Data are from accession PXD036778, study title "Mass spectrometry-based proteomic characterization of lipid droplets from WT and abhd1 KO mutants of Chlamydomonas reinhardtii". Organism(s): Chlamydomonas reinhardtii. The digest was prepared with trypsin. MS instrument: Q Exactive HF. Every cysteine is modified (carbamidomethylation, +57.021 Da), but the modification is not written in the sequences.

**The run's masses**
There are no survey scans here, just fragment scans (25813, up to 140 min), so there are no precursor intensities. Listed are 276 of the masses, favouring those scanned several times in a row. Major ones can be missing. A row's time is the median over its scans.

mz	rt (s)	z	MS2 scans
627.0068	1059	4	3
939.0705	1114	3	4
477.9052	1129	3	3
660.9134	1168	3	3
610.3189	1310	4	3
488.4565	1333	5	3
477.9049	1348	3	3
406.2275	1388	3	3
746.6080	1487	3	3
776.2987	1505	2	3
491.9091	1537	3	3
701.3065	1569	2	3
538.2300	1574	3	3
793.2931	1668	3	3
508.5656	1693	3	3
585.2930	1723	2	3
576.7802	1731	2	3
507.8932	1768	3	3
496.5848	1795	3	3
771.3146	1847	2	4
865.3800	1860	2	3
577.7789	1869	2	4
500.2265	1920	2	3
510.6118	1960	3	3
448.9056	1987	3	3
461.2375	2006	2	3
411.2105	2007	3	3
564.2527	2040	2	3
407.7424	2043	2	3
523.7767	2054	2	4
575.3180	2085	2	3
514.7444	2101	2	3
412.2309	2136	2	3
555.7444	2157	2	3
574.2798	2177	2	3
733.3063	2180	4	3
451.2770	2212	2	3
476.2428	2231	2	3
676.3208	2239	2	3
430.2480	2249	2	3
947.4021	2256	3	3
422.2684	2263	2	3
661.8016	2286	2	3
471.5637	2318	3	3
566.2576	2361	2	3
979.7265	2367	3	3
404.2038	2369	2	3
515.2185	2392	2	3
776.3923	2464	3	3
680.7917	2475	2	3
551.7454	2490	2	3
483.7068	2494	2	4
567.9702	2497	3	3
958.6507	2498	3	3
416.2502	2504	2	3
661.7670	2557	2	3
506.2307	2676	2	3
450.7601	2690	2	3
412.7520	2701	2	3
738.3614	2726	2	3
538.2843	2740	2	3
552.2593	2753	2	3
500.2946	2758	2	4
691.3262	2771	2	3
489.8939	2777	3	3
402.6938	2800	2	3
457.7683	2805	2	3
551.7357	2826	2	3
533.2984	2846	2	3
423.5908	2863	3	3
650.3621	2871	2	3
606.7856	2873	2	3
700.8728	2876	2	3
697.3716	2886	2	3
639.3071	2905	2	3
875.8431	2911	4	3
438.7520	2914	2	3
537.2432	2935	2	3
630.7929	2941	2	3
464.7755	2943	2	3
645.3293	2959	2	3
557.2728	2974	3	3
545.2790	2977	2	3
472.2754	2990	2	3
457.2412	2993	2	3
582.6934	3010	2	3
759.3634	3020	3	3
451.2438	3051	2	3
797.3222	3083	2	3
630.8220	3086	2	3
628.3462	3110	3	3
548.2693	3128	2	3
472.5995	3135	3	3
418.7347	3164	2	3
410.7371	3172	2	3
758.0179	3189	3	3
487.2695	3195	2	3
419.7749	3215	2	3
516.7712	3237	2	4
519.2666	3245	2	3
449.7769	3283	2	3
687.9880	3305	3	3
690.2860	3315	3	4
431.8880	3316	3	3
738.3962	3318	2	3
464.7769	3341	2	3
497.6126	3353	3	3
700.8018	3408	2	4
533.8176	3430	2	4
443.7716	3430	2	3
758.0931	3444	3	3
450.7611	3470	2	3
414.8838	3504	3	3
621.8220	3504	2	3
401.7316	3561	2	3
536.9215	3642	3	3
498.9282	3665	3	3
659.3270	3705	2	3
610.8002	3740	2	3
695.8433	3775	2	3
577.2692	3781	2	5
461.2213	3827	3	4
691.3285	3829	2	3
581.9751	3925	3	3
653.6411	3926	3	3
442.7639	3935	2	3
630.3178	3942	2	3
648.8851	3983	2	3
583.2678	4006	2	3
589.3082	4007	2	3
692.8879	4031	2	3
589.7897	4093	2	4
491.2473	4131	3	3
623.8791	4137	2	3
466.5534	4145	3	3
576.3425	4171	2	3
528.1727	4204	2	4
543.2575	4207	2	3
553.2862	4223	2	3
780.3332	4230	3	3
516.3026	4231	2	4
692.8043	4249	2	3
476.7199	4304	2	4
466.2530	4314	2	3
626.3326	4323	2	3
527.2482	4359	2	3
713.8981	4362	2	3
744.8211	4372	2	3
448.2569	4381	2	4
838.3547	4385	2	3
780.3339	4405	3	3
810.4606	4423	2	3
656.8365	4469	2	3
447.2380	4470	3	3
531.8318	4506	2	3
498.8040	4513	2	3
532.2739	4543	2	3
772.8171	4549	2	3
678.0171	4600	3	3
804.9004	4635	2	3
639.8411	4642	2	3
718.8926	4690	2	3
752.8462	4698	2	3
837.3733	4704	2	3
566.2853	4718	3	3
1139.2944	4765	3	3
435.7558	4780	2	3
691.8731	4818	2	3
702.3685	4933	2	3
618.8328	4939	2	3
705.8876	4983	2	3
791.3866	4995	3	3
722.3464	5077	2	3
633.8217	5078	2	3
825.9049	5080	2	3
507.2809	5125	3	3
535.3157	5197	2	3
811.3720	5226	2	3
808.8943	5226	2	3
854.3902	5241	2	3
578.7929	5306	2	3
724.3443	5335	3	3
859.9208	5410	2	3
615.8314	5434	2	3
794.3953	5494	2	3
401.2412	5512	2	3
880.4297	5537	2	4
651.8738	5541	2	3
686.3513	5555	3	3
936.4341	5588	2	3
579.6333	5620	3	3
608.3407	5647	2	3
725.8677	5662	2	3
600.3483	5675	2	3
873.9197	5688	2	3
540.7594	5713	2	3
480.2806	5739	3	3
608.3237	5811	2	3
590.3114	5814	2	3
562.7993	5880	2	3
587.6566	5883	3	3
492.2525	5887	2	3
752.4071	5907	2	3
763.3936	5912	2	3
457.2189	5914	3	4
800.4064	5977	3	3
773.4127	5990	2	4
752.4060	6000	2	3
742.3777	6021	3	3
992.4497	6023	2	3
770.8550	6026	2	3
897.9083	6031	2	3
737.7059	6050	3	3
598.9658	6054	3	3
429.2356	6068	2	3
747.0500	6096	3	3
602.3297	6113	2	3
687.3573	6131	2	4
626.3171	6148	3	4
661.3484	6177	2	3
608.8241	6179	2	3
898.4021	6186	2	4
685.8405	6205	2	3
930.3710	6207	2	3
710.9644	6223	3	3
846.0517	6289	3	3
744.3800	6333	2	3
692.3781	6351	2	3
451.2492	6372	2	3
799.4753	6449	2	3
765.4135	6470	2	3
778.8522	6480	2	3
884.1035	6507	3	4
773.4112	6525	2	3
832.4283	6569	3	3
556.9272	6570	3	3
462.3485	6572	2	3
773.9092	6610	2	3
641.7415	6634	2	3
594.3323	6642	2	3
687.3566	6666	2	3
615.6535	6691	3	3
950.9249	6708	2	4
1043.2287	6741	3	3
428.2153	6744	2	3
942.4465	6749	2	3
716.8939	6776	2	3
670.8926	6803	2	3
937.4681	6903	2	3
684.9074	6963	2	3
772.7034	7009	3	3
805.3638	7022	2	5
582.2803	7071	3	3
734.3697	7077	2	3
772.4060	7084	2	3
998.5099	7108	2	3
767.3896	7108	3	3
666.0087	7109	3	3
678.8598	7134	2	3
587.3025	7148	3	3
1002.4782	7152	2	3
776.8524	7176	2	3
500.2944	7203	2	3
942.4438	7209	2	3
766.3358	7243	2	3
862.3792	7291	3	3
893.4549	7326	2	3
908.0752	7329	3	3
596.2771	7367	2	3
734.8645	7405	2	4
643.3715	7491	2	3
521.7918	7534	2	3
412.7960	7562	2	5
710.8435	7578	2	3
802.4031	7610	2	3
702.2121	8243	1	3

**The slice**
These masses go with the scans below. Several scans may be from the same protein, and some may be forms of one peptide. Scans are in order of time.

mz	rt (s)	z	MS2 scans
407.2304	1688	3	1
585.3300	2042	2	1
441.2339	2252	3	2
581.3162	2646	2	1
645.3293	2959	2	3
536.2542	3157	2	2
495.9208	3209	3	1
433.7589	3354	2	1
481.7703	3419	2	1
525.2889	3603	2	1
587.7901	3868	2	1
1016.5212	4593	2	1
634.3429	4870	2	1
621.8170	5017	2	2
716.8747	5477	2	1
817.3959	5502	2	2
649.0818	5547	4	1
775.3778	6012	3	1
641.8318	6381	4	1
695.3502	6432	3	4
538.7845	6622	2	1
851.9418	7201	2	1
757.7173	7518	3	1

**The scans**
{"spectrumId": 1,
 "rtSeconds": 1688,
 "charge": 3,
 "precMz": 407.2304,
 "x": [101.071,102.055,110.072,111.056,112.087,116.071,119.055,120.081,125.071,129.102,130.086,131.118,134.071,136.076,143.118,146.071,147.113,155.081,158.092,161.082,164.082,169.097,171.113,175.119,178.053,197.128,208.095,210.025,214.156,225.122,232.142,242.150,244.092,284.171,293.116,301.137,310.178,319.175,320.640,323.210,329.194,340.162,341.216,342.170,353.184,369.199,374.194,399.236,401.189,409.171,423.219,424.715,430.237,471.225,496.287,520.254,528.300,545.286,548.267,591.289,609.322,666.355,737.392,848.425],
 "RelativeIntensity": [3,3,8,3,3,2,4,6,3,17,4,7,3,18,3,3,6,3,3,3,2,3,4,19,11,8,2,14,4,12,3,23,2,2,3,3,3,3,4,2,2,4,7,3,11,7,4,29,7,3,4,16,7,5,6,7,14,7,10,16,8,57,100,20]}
Labelled peaks: {"y1": 147.113, "y2": 310.178, "y6": 666.355, "y7": 737.392, "y7²⁺": 369.199, "b2": 242.150, "y1-H2O": 129.102, "y1-NH3": 130.086, "y8-NH3": 848.425, "y8-NH3²⁺": 424.715, "y10-NH3²⁺": 545.286, "b2-NH3": 225.122, "a2": 214.156, "imm(Q)": 101.071, "imm(Y)": 136.076}
Assignment: LQLQAGGNKYK
Confidence in the match: 99%
Not ruled out: none

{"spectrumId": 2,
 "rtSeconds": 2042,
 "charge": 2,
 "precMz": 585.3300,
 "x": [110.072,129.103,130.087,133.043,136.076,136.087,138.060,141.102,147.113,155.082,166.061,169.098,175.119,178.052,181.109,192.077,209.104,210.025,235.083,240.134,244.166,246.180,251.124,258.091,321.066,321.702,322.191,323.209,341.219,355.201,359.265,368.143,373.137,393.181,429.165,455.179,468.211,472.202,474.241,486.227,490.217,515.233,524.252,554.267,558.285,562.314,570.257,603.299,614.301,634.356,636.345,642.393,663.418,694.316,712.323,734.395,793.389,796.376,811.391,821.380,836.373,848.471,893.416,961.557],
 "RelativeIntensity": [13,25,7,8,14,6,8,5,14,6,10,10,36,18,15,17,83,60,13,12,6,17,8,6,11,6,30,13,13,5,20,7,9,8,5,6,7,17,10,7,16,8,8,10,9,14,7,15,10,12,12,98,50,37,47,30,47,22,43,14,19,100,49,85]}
Labelled peaks: {"y1": 147.113, "y2": 246.180, "y3": 359.265, "y8": 848.471, "y9": 961.557, "b2": 209.104, "b3": 322.191, "b5": 524.252, "b7": 712.323, "b8": 811.391, "y1-H2O": 129.103, "y1-NH3": 130.087, "b7-H2O": 694.316, "b8-H2O": 793.389, "a2": 181.109, "imm(H)": 110.072}
Assignment: AHISDTSVIVK
Confidence in the match: 99%
Not ruled out: none

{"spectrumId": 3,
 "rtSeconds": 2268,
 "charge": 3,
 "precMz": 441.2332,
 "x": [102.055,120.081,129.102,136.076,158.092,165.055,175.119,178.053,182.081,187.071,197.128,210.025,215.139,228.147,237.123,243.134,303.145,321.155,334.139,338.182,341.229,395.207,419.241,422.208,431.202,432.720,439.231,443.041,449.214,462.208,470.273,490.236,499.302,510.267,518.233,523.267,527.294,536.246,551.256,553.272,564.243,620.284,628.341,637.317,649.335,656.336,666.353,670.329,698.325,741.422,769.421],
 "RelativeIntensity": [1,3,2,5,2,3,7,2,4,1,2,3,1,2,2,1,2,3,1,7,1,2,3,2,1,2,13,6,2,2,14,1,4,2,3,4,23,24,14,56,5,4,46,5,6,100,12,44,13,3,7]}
Labelled peaks: {"y1": 175.119, "y2": 338.182, "y3": 439.231, "y4": 553.272, "y5": 666.353, "b2": 228.147, "b3": 341.229, "b4": 470.273, "b5": 527.294, "b6": 656.336, "b7": 769.421, "y1-NH3": 158.092, "y2-NH3": 321.155, "y3-NH3": 422.208, "y4-NH3": 536.246, "y5-NH3": 649.335, "b5-NH3": 510.267, "a5": 499.302, "a6": 628.341, "a7": 741.422, "internal-EG": 187.071, "internal-LE-CO": 215.139, "internal-LE": 243.134, "imm(E)": 102.055, "imm(Y)": 136.076}
Assignment: ARLEGEINTYR
Confidence in the match: 99%
Not ruled out: none

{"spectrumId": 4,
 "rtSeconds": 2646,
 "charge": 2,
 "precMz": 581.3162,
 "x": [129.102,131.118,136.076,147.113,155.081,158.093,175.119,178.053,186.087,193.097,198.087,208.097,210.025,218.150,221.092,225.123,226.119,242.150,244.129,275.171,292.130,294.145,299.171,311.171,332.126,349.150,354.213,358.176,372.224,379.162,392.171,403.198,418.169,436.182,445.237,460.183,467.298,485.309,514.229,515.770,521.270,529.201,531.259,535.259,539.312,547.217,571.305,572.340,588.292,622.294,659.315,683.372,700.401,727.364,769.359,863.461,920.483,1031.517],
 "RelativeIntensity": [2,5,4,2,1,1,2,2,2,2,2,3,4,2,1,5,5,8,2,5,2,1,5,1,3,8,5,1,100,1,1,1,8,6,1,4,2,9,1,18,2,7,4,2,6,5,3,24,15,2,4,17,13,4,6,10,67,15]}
Labelled peaks: {"y1": 147.113, "y2": 218.150, "y3": 275.171, "y4": 372.224, "y5": 485.309, "y6": 572.340, "y7": 700.401, "y8": 863.461, "y9": 920.483, "b2": 242.150, "b3": 299.171, "y1-H2O": 129.102, "y4-H2O": 354.213, "y7-NH3": 683.372, "y10-NH3": 1031.517, "y10-H2O²⁺": 515.770, "b2-NH3": 225.123, "b6-H2O": 659.315, "internal-PG": 155.081, "internal-QG-CO": 158.093, "internal-QG": 186.087, "internal-GY-CO": 193.097, "internal-GY": 221.092, "internal-PGA": 226.119, "internal-YQ": 292.130, "internal-QGY": 349.150, "internal-YQS": 379.162, "internal-GYQS": 436.182, "imm(Y)": 136.076}
Assignment: IQGYQSLPGAK
Confidence in the match: 99%
Not ruled out: none

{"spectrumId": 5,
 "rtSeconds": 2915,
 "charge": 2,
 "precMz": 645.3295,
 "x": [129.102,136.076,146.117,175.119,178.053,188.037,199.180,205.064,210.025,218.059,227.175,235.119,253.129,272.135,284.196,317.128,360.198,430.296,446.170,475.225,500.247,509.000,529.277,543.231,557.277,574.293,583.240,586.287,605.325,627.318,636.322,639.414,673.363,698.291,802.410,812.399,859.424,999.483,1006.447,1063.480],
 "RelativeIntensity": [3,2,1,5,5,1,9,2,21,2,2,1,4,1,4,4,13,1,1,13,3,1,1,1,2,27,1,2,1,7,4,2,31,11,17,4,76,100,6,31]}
Labelled peaks: {"y1": 175.119, "y3": 360.198, "y4": 475.225, "y5": 574.293, "y6": 673.363, "y7": 802.410, "y8": 859.424, "y10": 1063.480, "b2": 227.175, "b3": 284.196, "y2-NH3": 272.135, "y10-CH4SO": 999.483, "a2": 199.180, "prec-H2O²⁺": 636.322, "internal-GM(+15.99)": 205.064}
Assignment: LLGM(+15.99)GEVVDANR
Confidence in the match: 99%
Not ruled out: none

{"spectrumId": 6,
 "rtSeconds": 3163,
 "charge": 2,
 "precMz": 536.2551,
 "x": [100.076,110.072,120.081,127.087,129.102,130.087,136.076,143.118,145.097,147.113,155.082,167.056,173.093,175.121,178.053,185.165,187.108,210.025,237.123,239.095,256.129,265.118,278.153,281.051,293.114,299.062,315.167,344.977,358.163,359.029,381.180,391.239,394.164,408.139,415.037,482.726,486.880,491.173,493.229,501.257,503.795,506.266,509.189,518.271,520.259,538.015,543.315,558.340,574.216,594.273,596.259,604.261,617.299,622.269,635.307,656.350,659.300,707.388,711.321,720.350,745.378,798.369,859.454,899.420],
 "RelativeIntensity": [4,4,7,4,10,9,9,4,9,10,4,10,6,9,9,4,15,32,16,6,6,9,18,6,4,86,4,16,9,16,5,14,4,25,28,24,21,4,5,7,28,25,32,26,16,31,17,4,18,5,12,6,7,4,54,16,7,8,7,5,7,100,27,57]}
Labelled peaks: {"y1": 147.113, "y2": 278.153, "y3": 391.239, "y4": 506.266, "y5": 635.307, "y6": 798.369, "y7": 899.420, "b2": 173.093, "y1-H2O": 129.102, "y1-NH3": 130.087, "y5-H2O": 617.299, "b2-H2O": 155.082, "b3-H2O": 256.129, "a2": 145.097, "internal-EDI": 358.163, "internal-TYE": 394.164, "internal-YED": 408.139, "internal-TYED": 509.189, "imm(Y)": 136.076}
Assignment: ATTYEDIMK
Confidence in the match: 99%
Not ruled out: none

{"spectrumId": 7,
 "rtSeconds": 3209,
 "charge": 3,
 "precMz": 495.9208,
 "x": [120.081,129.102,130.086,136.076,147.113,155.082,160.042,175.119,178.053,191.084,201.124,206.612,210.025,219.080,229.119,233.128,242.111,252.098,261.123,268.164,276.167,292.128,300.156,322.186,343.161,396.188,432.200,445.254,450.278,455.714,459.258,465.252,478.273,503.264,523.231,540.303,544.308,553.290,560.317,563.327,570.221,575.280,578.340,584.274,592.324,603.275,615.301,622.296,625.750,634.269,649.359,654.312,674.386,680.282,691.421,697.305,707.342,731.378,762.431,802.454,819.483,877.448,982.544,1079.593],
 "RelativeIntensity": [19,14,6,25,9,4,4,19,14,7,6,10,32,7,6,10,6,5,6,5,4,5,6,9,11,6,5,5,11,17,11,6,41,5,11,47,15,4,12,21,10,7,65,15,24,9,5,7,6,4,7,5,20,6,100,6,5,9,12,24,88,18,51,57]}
Labelled peaks: {"y1": 147.113, "y3": 450.278, "y4": 578.340, "y5": 691.421, "y6": 819.483, "y7": 982.544, "y8": 1079.593, "y8²⁺": 540.303, "b2": 219.080, "y1-H2O": 129.102, "y1-NH3": 130.086, "y6-NH3": 802.454, "b2-CH4SO": 155.082, "b3-CH4SO": 242.111, "b4-CH4SO": 343.161, "b6-CH4SO": 603.275, "a2": 191.084, "internal-PY-CO": 233.128, "internal-PY": 261.123, "internal-YQ": 292.128, "imm(F)": 120.081, "imm(Y)": 136.076}
Assignment: M(+15.99)ASTPYQLQFRK
Confidence in the match: 99%
Not ruled out: none

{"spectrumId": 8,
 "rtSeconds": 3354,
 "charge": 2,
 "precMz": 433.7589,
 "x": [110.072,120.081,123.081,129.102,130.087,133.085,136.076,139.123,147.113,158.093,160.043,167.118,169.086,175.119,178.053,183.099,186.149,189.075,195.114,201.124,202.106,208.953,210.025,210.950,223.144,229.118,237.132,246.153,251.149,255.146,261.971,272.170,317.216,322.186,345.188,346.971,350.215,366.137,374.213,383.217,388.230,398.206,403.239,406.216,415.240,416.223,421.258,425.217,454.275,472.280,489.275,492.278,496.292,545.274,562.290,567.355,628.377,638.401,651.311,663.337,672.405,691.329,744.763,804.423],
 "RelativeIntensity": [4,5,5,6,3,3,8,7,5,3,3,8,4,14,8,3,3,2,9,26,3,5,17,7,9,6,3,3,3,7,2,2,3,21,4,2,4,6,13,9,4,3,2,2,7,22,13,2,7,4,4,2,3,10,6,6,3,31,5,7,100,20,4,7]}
Labelled peaks: {"y1": 147.113, "y3": 317.216, "y4": 454.275, "y5": 567.355, "y6": 638.401, "b2": 229.118, "y1-H2O": 129.102, "y1-NH3": 130.087, "a2": 201.124, "imm(H)": 110.072}
Assignment: DLALHVAK
Confidence in the match: 80%
Not ruled out: none

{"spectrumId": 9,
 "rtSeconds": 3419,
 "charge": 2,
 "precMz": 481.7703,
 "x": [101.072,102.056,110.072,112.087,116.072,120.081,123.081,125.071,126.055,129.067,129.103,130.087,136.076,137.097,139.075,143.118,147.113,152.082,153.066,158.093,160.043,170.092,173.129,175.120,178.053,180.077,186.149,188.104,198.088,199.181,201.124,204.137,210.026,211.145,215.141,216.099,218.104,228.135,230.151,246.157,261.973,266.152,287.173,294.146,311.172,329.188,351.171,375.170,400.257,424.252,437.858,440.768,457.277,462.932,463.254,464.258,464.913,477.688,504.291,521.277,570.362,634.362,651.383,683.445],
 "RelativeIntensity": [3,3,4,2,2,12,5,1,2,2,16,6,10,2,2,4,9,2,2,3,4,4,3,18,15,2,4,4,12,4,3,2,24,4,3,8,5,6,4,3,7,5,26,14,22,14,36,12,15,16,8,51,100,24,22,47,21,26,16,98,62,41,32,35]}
Labelled peaks: {"y1": 147.113, "y2": 294.146, "y3": 351.171, "y4": 464.258, "y5": 521.277, "y6": 634.362, "b2": 216.099, "b3": 329.188, "y1-H2O": 129.103, "y1-NH3": 130.087, "y2-CH4SO": 230.151, "y3-CH4SO": 287.173, "y4-CH4SO": 400.257, "y5-CH4SO": 457.277, "y6-CH4SO": 570.362, "y7-CH4SO": 683.445, "b2-H2O": 198.088, "b3-H2O": 311.172, "b4-H2O": 424.252, "b7-H2O": 651.383, "a1": 101.072, "a2": 188.104, "internal-GIG": 228.135, "internal-GIGM(+15.99)": 375.170}
Assignment: QSLLGIGM(+15.99)K
Confidence in the match: 99%
Not ruled out: none

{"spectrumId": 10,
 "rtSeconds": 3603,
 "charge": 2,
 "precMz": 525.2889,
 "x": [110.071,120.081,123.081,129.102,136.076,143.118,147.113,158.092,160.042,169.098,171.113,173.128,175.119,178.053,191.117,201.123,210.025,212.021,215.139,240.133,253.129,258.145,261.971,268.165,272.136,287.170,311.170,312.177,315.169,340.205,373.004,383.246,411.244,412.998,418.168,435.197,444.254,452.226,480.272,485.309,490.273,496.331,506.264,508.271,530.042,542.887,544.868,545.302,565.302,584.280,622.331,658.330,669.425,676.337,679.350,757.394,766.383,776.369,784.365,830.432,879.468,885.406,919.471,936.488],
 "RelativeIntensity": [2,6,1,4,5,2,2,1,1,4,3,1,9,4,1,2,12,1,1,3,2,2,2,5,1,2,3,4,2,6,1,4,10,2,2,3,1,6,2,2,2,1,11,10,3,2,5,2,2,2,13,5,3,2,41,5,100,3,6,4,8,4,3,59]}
Labelled peaks: {"y1": 175.119, "y3": 452.226, "y4": 565.302, "y5": 622.331, "y6": 679.350, "y7": 766.383, "y8": 879.468, "y9": 936.488, "b2": 171.113, "y1-NH3": 158.092, "y2-NH3": 272.136, "y3-NH3": 435.197, "y9-NH3": 919.471, "a2": 143.118, "internal-LS-CO": 173.128, "internal-LS": 201.123, "internal-GLS-H2O": 240.133, "internal-GLS": 258.145, "imm(Y)": 136.076}
Assignment: LGLSGGIYNR
Confidence in the match: 99%
Not ruled out: none

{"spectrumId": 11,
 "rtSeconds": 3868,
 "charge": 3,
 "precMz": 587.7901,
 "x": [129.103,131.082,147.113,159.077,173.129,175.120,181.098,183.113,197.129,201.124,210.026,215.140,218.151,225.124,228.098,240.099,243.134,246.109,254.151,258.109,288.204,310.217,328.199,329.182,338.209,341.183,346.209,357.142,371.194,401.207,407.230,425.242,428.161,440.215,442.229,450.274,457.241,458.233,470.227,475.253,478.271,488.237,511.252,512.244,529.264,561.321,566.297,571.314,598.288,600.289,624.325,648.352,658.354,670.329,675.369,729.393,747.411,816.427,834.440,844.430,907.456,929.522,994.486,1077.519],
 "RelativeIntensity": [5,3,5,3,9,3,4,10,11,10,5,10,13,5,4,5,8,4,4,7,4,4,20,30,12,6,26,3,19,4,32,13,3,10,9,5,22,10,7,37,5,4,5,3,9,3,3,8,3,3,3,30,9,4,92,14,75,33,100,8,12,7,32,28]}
Labelled peaks: nothing assigned
Assignment: no peptide assigned

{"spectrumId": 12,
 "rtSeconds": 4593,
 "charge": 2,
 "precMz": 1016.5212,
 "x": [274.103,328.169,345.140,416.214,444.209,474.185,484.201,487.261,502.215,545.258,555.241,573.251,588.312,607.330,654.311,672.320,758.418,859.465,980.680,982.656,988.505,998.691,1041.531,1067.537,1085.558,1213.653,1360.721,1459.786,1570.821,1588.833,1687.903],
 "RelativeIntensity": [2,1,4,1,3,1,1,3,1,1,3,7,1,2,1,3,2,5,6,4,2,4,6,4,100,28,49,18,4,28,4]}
Labelled peaks: {"y4": 487.261, "y5": 588.312, "y7": 758.418, "y8": 859.465, "y9": 988.505, "y10": 1085.558, "y11": 1213.653, "y11²⁺": 607.330, "y12": 1360.721, "y13": 1459.786, "y14": 1588.833, "y15": 1687.903, "b3": 274.103, "b4": 345.140, "b5": 444.209, "b6": 573.251, "b7": 672.320, "y14-H2O": 1570.821, "b6-H2O": 555.241, "b7-H2O": 654.311, "a5": 416.214, "a6": 545.258}
Assignment: ASDAVEVFKPETGLTPTNR
Confidence in the match: 99%
Not ruled out: none

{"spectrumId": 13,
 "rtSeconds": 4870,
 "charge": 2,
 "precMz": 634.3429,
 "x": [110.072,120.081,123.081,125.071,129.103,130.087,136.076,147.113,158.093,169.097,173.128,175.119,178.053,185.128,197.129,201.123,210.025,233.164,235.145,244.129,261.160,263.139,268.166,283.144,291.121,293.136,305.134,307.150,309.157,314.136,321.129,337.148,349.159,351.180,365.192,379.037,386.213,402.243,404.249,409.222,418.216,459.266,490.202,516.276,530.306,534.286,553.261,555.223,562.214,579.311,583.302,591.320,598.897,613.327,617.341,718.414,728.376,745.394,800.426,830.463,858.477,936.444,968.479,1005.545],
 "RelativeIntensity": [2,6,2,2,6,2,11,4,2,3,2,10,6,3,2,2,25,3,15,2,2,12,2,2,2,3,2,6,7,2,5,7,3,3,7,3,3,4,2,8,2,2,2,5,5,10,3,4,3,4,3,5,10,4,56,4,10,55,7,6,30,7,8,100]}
Labelled peaks: {"y1": 175.119, "y4": 459.266, "y5": 530.306, "y6": 617.341, "y7": 745.394, "y8": 858.477, "y9": 1005.545, "b2": 263.139, "y1-NH3": 158.093, "y7-NH3": 728.376, "a2": 235.145, "internal-FL-CO": 233.164, "internal-FL": 261.160, "imm(F)": 120.081, "imm(Y)": 136.076}
Assignment: YVFLQSAVNAR
Confidence in the match: 99%
Not ruled out: none

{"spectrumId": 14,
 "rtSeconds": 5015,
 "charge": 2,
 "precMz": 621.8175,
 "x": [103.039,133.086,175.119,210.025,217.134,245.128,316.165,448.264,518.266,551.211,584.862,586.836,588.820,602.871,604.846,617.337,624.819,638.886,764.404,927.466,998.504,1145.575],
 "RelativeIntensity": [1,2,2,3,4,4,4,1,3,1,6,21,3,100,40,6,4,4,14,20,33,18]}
Labelled peaks: {"y1": 175.119, "y5": 518.266, "y6": 617.337, "y7": 764.404, "y8": 927.466, "y9": 998.504, "y10": 1145.575, "b2": 245.128, "b3": 316.165, "a2": 217.134}
Assignment: PFAYFVQTGGR
Confidence in the match: 99%
Not ruled out: none

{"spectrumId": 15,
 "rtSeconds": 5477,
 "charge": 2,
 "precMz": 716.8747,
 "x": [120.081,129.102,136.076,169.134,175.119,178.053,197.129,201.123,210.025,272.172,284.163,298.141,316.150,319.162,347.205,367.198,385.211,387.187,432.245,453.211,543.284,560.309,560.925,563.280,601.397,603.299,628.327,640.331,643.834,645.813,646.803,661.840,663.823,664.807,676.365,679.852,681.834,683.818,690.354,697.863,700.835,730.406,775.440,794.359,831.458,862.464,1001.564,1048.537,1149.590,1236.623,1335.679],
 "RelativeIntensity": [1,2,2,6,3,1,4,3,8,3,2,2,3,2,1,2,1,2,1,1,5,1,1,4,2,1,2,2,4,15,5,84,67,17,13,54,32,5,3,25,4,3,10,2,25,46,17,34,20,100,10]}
Labelled peaks: {"y1": 175.119, "y3": 347.205, "y5": 563.280, "y6": 676.365, "y7": 775.440, "y8": 862.464, "y9": 1048.537, "y10": 1149.590, "y11": 1236.623, "y12": 1335.679, "b2": 197.129, "b3": 284.163, "b4": 385.211, "b4-H2O": 367.198, "a2": 169.134}
Assignment: PVSTWSVISETAR
Confidence in the match: 99%
Not ruled out: none

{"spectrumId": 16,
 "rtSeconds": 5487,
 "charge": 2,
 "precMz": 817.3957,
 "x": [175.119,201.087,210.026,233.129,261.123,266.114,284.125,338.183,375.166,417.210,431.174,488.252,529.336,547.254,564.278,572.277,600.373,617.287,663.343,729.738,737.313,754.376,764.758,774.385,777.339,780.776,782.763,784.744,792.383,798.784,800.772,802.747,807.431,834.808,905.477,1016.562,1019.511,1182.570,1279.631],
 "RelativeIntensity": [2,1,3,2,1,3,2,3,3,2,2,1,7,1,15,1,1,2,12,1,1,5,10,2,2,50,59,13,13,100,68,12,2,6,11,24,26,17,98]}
Labelled peaks: {"y1": 175.119, "y2": 338.183, "y4": 564.278, "y5": 663.343, "y6": 792.383, "y7": 905.477, "y8": 1019.511, "y9": 1182.570, "y10": 1279.631, "b3": 284.125, "y4-NH3": 547.254, "y6-H2O": 774.385, "b3-H2O": 266.114, "internal-PYN": 375.166, "internal-PYNL": 488.252}
Assignment: EGPAPYNLEVPEYR
Confidence in the match: 99%
Not ruled out: none

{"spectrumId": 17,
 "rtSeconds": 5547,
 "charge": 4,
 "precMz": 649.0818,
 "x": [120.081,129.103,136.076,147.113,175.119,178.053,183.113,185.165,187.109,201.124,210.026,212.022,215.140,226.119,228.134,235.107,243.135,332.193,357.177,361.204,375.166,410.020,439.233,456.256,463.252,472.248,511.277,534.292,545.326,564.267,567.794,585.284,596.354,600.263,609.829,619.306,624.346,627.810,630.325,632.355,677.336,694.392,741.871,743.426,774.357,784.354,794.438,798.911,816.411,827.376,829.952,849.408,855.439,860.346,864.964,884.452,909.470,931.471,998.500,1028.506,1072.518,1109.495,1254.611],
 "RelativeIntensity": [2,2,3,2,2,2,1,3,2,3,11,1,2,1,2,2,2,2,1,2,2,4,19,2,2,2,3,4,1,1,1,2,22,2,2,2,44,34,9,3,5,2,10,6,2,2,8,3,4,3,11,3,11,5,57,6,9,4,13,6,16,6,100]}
Labelled peaks: {"y1": 147.113, "y3": 332.193, "y8": 1028.506, "y10": 1254.611, "y10²⁺": 627.810, "y11²⁺": 677.336, "y12²⁺": 741.871, "y14²⁺": 855.439, "b4": 456.256, "b6": 624.346, "b7²⁺": 361.204, "b8": 884.452, "b9": 998.500, "b21³⁺": 816.411, "y1-H2O": 129.103, "y10-NH3²⁺": 619.306, "b4-NH3": 439.233, "a6": 596.354, "internal-LE-CO": 215.140, "internal-GPA": 226.119, "internal-NL": 228.134, "internal-LE": 243.135, "internal-NLE": 357.177, "internal-PYN": 375.166, "imm(F)": 120.081, "imm(Y)": 136.076}
Assignment: IREGPAPYNLEVPEYRFTEGQK
Confidence in the match: 99%
Not ruled out: none

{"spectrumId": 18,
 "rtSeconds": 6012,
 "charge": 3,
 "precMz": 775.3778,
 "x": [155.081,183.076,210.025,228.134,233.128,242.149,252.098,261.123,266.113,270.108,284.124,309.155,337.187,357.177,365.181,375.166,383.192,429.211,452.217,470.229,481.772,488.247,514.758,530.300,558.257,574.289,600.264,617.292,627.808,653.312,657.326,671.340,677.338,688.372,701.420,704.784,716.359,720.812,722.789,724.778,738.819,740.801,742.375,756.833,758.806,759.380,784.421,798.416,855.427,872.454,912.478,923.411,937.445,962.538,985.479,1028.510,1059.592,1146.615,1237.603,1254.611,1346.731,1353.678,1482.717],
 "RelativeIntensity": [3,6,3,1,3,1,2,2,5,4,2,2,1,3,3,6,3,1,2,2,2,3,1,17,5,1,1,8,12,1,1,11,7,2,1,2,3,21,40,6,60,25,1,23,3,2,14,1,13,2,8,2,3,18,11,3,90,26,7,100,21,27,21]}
Against scan 17, the neutral mass is about 269.19 Da lighter. Recurring here: scan 17's y8, y10, y10²⁺, y11²⁺ and y14²⁺.
Labelled peaks: {"y8": 1028.510, "y8²⁺": 514.758, "y10": 1254.611, "y10²⁺": 627.808, "y11": 1353.678, "y11²⁺": 677.338, "y12": 1482.717, "y13²⁺": 798.416, "y14²⁺": 855.427, "y16²⁺": 985.479, "b3": 284.124, "b5": 452.217, "y10-NH3": 1237.603, "b3-H2O": 266.113, "internal-NLE": 357.177, "internal-PYN": 375.166, "internal-PAPY": 429.211, "internal-PYNL": 488.247, "internal-PYNLE": 617.292, "internal-PYNLEV": 716.359}
Assignment: EGPAPYNLEVPEYRFTEGQK
Confidence in the match: 90%
Not ruled out: none

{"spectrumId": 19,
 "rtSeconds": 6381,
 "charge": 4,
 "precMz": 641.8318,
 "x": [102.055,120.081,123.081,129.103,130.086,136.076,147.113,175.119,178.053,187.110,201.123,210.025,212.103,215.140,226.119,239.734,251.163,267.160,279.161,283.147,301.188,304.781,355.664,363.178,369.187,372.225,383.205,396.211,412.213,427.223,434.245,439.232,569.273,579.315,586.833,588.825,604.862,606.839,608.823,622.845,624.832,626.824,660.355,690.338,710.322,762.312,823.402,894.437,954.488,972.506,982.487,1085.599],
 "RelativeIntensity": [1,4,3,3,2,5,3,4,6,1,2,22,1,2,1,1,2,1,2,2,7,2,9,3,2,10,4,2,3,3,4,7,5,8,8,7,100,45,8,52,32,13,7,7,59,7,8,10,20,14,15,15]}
Labelled peaks: {"y1": 147.113, "y3": 372.225, "y8": 972.506, "y9": 1085.599, "b6": 710.322, "b6²⁺": 355.664, "b7": 823.402, "b7²⁺": 412.213, "b8": 894.437, "y1-H2O": 129.103, "y1-NH3": 130.086, "y7-H2O²⁺": 434.245, "y8-H2O": 954.488, "internal-RDP": 369.187, "imm(E)": 102.055}
Assignment: HRTDAEIAQSAEVALSELRDPQK
Confidence in the match: 90%
Not ruled out: none

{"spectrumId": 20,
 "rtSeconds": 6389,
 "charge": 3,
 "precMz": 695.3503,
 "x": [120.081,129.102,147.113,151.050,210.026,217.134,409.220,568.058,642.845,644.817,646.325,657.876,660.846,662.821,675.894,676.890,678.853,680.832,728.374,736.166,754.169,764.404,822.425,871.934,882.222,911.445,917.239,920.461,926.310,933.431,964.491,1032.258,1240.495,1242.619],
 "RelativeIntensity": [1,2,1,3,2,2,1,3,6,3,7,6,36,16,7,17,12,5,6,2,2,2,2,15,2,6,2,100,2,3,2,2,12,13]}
Labelled peaks: {"y7": 764.404, "y11": 1242.619, "y13²⁺": 728.374, "y16²⁺": 871.934, "y17²⁺": 920.461, "y18³⁺": 646.325, "y17-H2O²⁺": 911.445, "a2": 217.134, "imm(F)": 120.081}
Assignment: FPPGTEGRPFAYFVQTGGR
Confidence in the match: 90%
Not ruled out: none

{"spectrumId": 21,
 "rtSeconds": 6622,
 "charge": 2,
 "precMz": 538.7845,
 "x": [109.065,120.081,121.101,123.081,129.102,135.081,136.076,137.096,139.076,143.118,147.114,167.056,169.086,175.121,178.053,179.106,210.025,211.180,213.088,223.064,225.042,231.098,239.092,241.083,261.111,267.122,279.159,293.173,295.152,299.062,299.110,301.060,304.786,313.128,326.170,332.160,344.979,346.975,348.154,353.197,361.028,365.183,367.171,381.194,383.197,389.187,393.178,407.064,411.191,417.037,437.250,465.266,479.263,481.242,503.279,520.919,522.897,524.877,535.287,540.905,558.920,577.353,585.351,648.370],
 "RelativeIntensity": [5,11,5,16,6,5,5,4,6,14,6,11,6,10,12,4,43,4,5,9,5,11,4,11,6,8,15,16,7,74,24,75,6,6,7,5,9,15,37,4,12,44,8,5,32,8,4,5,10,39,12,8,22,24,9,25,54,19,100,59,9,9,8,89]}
Labelled peaks: {"y1": 147.114, "y2": 365.183, "y4": 535.287, "y5": 648.370, "y1-H2O": 129.102, "y2-NH3": 348.154, "y8-H2O²⁺": 465.266, "b2-H2O": 241.083, "b4-H2O": 411.191, "a2": 231.098}
Assignment: EEGILGLW(+31.99)K
Confidence in the match: 90%
Not ruled out: none

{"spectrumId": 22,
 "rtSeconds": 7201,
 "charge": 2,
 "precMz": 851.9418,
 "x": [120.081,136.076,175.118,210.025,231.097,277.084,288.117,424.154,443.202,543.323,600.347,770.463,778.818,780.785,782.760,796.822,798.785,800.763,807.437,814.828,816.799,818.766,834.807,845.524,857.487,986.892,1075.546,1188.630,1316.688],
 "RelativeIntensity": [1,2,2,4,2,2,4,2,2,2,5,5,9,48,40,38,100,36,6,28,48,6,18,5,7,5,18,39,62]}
Labelled peaks: {"y1": 175.118, "y5": 543.323, "y6": 600.347, "y8": 770.463, "y9": 857.487, "y10": 1075.546, "y11": 1188.630, "y13": 1316.688, "b2": 231.097, "b3": 288.117}
Assignment: TEGVGALW(+31.99)SGLGPSLAR
Confidence in the match: 90%
Not ruled out: none

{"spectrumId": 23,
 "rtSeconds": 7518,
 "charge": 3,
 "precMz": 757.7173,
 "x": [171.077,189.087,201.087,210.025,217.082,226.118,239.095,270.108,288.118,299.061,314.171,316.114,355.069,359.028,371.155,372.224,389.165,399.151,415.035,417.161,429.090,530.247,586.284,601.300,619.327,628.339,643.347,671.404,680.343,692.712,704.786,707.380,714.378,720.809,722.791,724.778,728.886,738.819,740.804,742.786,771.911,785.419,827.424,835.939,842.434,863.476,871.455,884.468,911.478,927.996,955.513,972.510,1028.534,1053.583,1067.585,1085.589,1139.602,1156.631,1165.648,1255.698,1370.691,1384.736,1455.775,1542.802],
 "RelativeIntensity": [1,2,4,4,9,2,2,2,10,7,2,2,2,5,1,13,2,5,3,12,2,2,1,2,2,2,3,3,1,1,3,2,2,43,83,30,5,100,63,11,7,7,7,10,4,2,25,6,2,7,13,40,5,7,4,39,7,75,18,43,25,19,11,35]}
Compared with scan 19, this peptide measures about 293.17 Da lighter. Recurring here: scan 19's y3, y8 and y9. Moved by the same mass: that scan's b6 to 417.161 (b4 here), b7 to 530.247 (b5 here).
Labelled peaks: {"y3": 372.224, "y5": 643.347, "y8": 972.510, "y9": 1085.589, "y10": 1156.631, "y11": 1255.698, "y12": 1384.736, "y13": 1455.775, "y14": 1542.802, "y14²⁺": 771.911, "y15²⁺": 835.939, "y16²⁺": 871.455, "y17²⁺": 927.996, "b2": 217.082, "b3": 288.118, "b4": 417.161, "b5": 530.247, "y9-H2O": 1067.585, "y10-NH3": 1139.602, "y15-NH3²⁺": 827.424, "b3-H2O": 270.108, "b4-H2O": 399.151, "a2": 189.087, "a4": 389.165, "internal-AE": 201.087, "internal-PQ": 226.118, "internal-AEI": 314.171, "internal-DAE": 316.114}
Assignment: TDAEIAQSAEVALSELRDPQK
Confidence in the match: 99%
Not ruled out: none

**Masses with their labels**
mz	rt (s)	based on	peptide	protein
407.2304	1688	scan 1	LQLQAGGNKYK	Uncharacterized protein (A8J1X0)
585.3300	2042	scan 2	AHISDTSVIVK	-
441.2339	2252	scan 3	ARLEGEINTYR	-
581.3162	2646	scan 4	IQGYQSLPGAK	Mitochondrial carrier protein (A0A2K3E1H9)
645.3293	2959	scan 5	LLGM(+15.99)GEVVDANR	Transmembrane 9 superfamily member (A8HQ21)
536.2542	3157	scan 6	ATTYEDIMK	GAPC
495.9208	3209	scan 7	M(+15.99)ASTPYQLQFRK	Transmembrane 9 superfamily member (A8HQ21)
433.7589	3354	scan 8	DLALHVAK (uncertain)	GAPC, if the peptide is right
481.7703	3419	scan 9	QSLLGIGM(+15.99)K	Uncharacterized protein (A8J1X0)
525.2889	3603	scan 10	LGLSGGIYNR	Bacterial surface antigen (D15) domain-containing protein (A8IE32)
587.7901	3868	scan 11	unassigned	-
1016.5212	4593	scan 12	ASDAVEVFKPETGLTPTNR	risp
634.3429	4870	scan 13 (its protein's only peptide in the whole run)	YVFLQSAVNAR	DUF676 domain-containing protein (A0A2K3D3A7) (rests on one peptide)
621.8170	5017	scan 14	PFAYFVQTGGR	risp
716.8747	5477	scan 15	PVSTWSVISETAR	Mitochondrial carrier protein (A0A2K3E1H9)
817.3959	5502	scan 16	EGPAPYNLEVPEYR	risp
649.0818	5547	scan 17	IREGPAPYNLEVPEYRFTEGQK	risp
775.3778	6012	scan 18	EGPAPYNLEVPEYRFTEGQK	risp
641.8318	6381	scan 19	HRTDAEIAQSAEVALSELRDPQK	risp
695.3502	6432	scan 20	FPPGTEGRPFAYFVQTGGR	risp
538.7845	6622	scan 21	EEGILGLW(+31.99)K	Uncharacterized protein (A8J1X0)
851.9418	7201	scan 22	TEGVGALW(+31.99)SGLGPSLAR	Mitochondrial substrate carrier protein (A8JHJ5)
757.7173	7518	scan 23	TDAEIAQSAEVALSELRDPQK	risp

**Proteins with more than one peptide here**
- Scans 1, 9 and 21: 3 peptides of Uncharacterized protein (CHLRE_06g278750v5, A8J1X0). These scans cover residues 41-51, 164-172 and 197-205 of its 298 residues.
- Scans 4 and 15: 2 peptides of Mitochondrial carrier protein (CHLRE_02g094250v5, A0A2K3E1H9). These scans cover residues 162-172 and 344-356 of its 429 residues.
- Scans 5 and 7: 2 peptides of Transmembrane 9 superfamily member (CHLRE_01g024350v5, A8HQ21). These scans cover residues 82-105 of its 605 residues.
- Scans 12, 14, 16, 17, 18, 19, 20 and 23: 8 peptides of Cytochrome b-c1 complex subunit Rieske, mitochondrial (risp, Q8HEB4). These scans cover residues 55-73, 92-110, 166-188 and 237-258 of its 262 residues.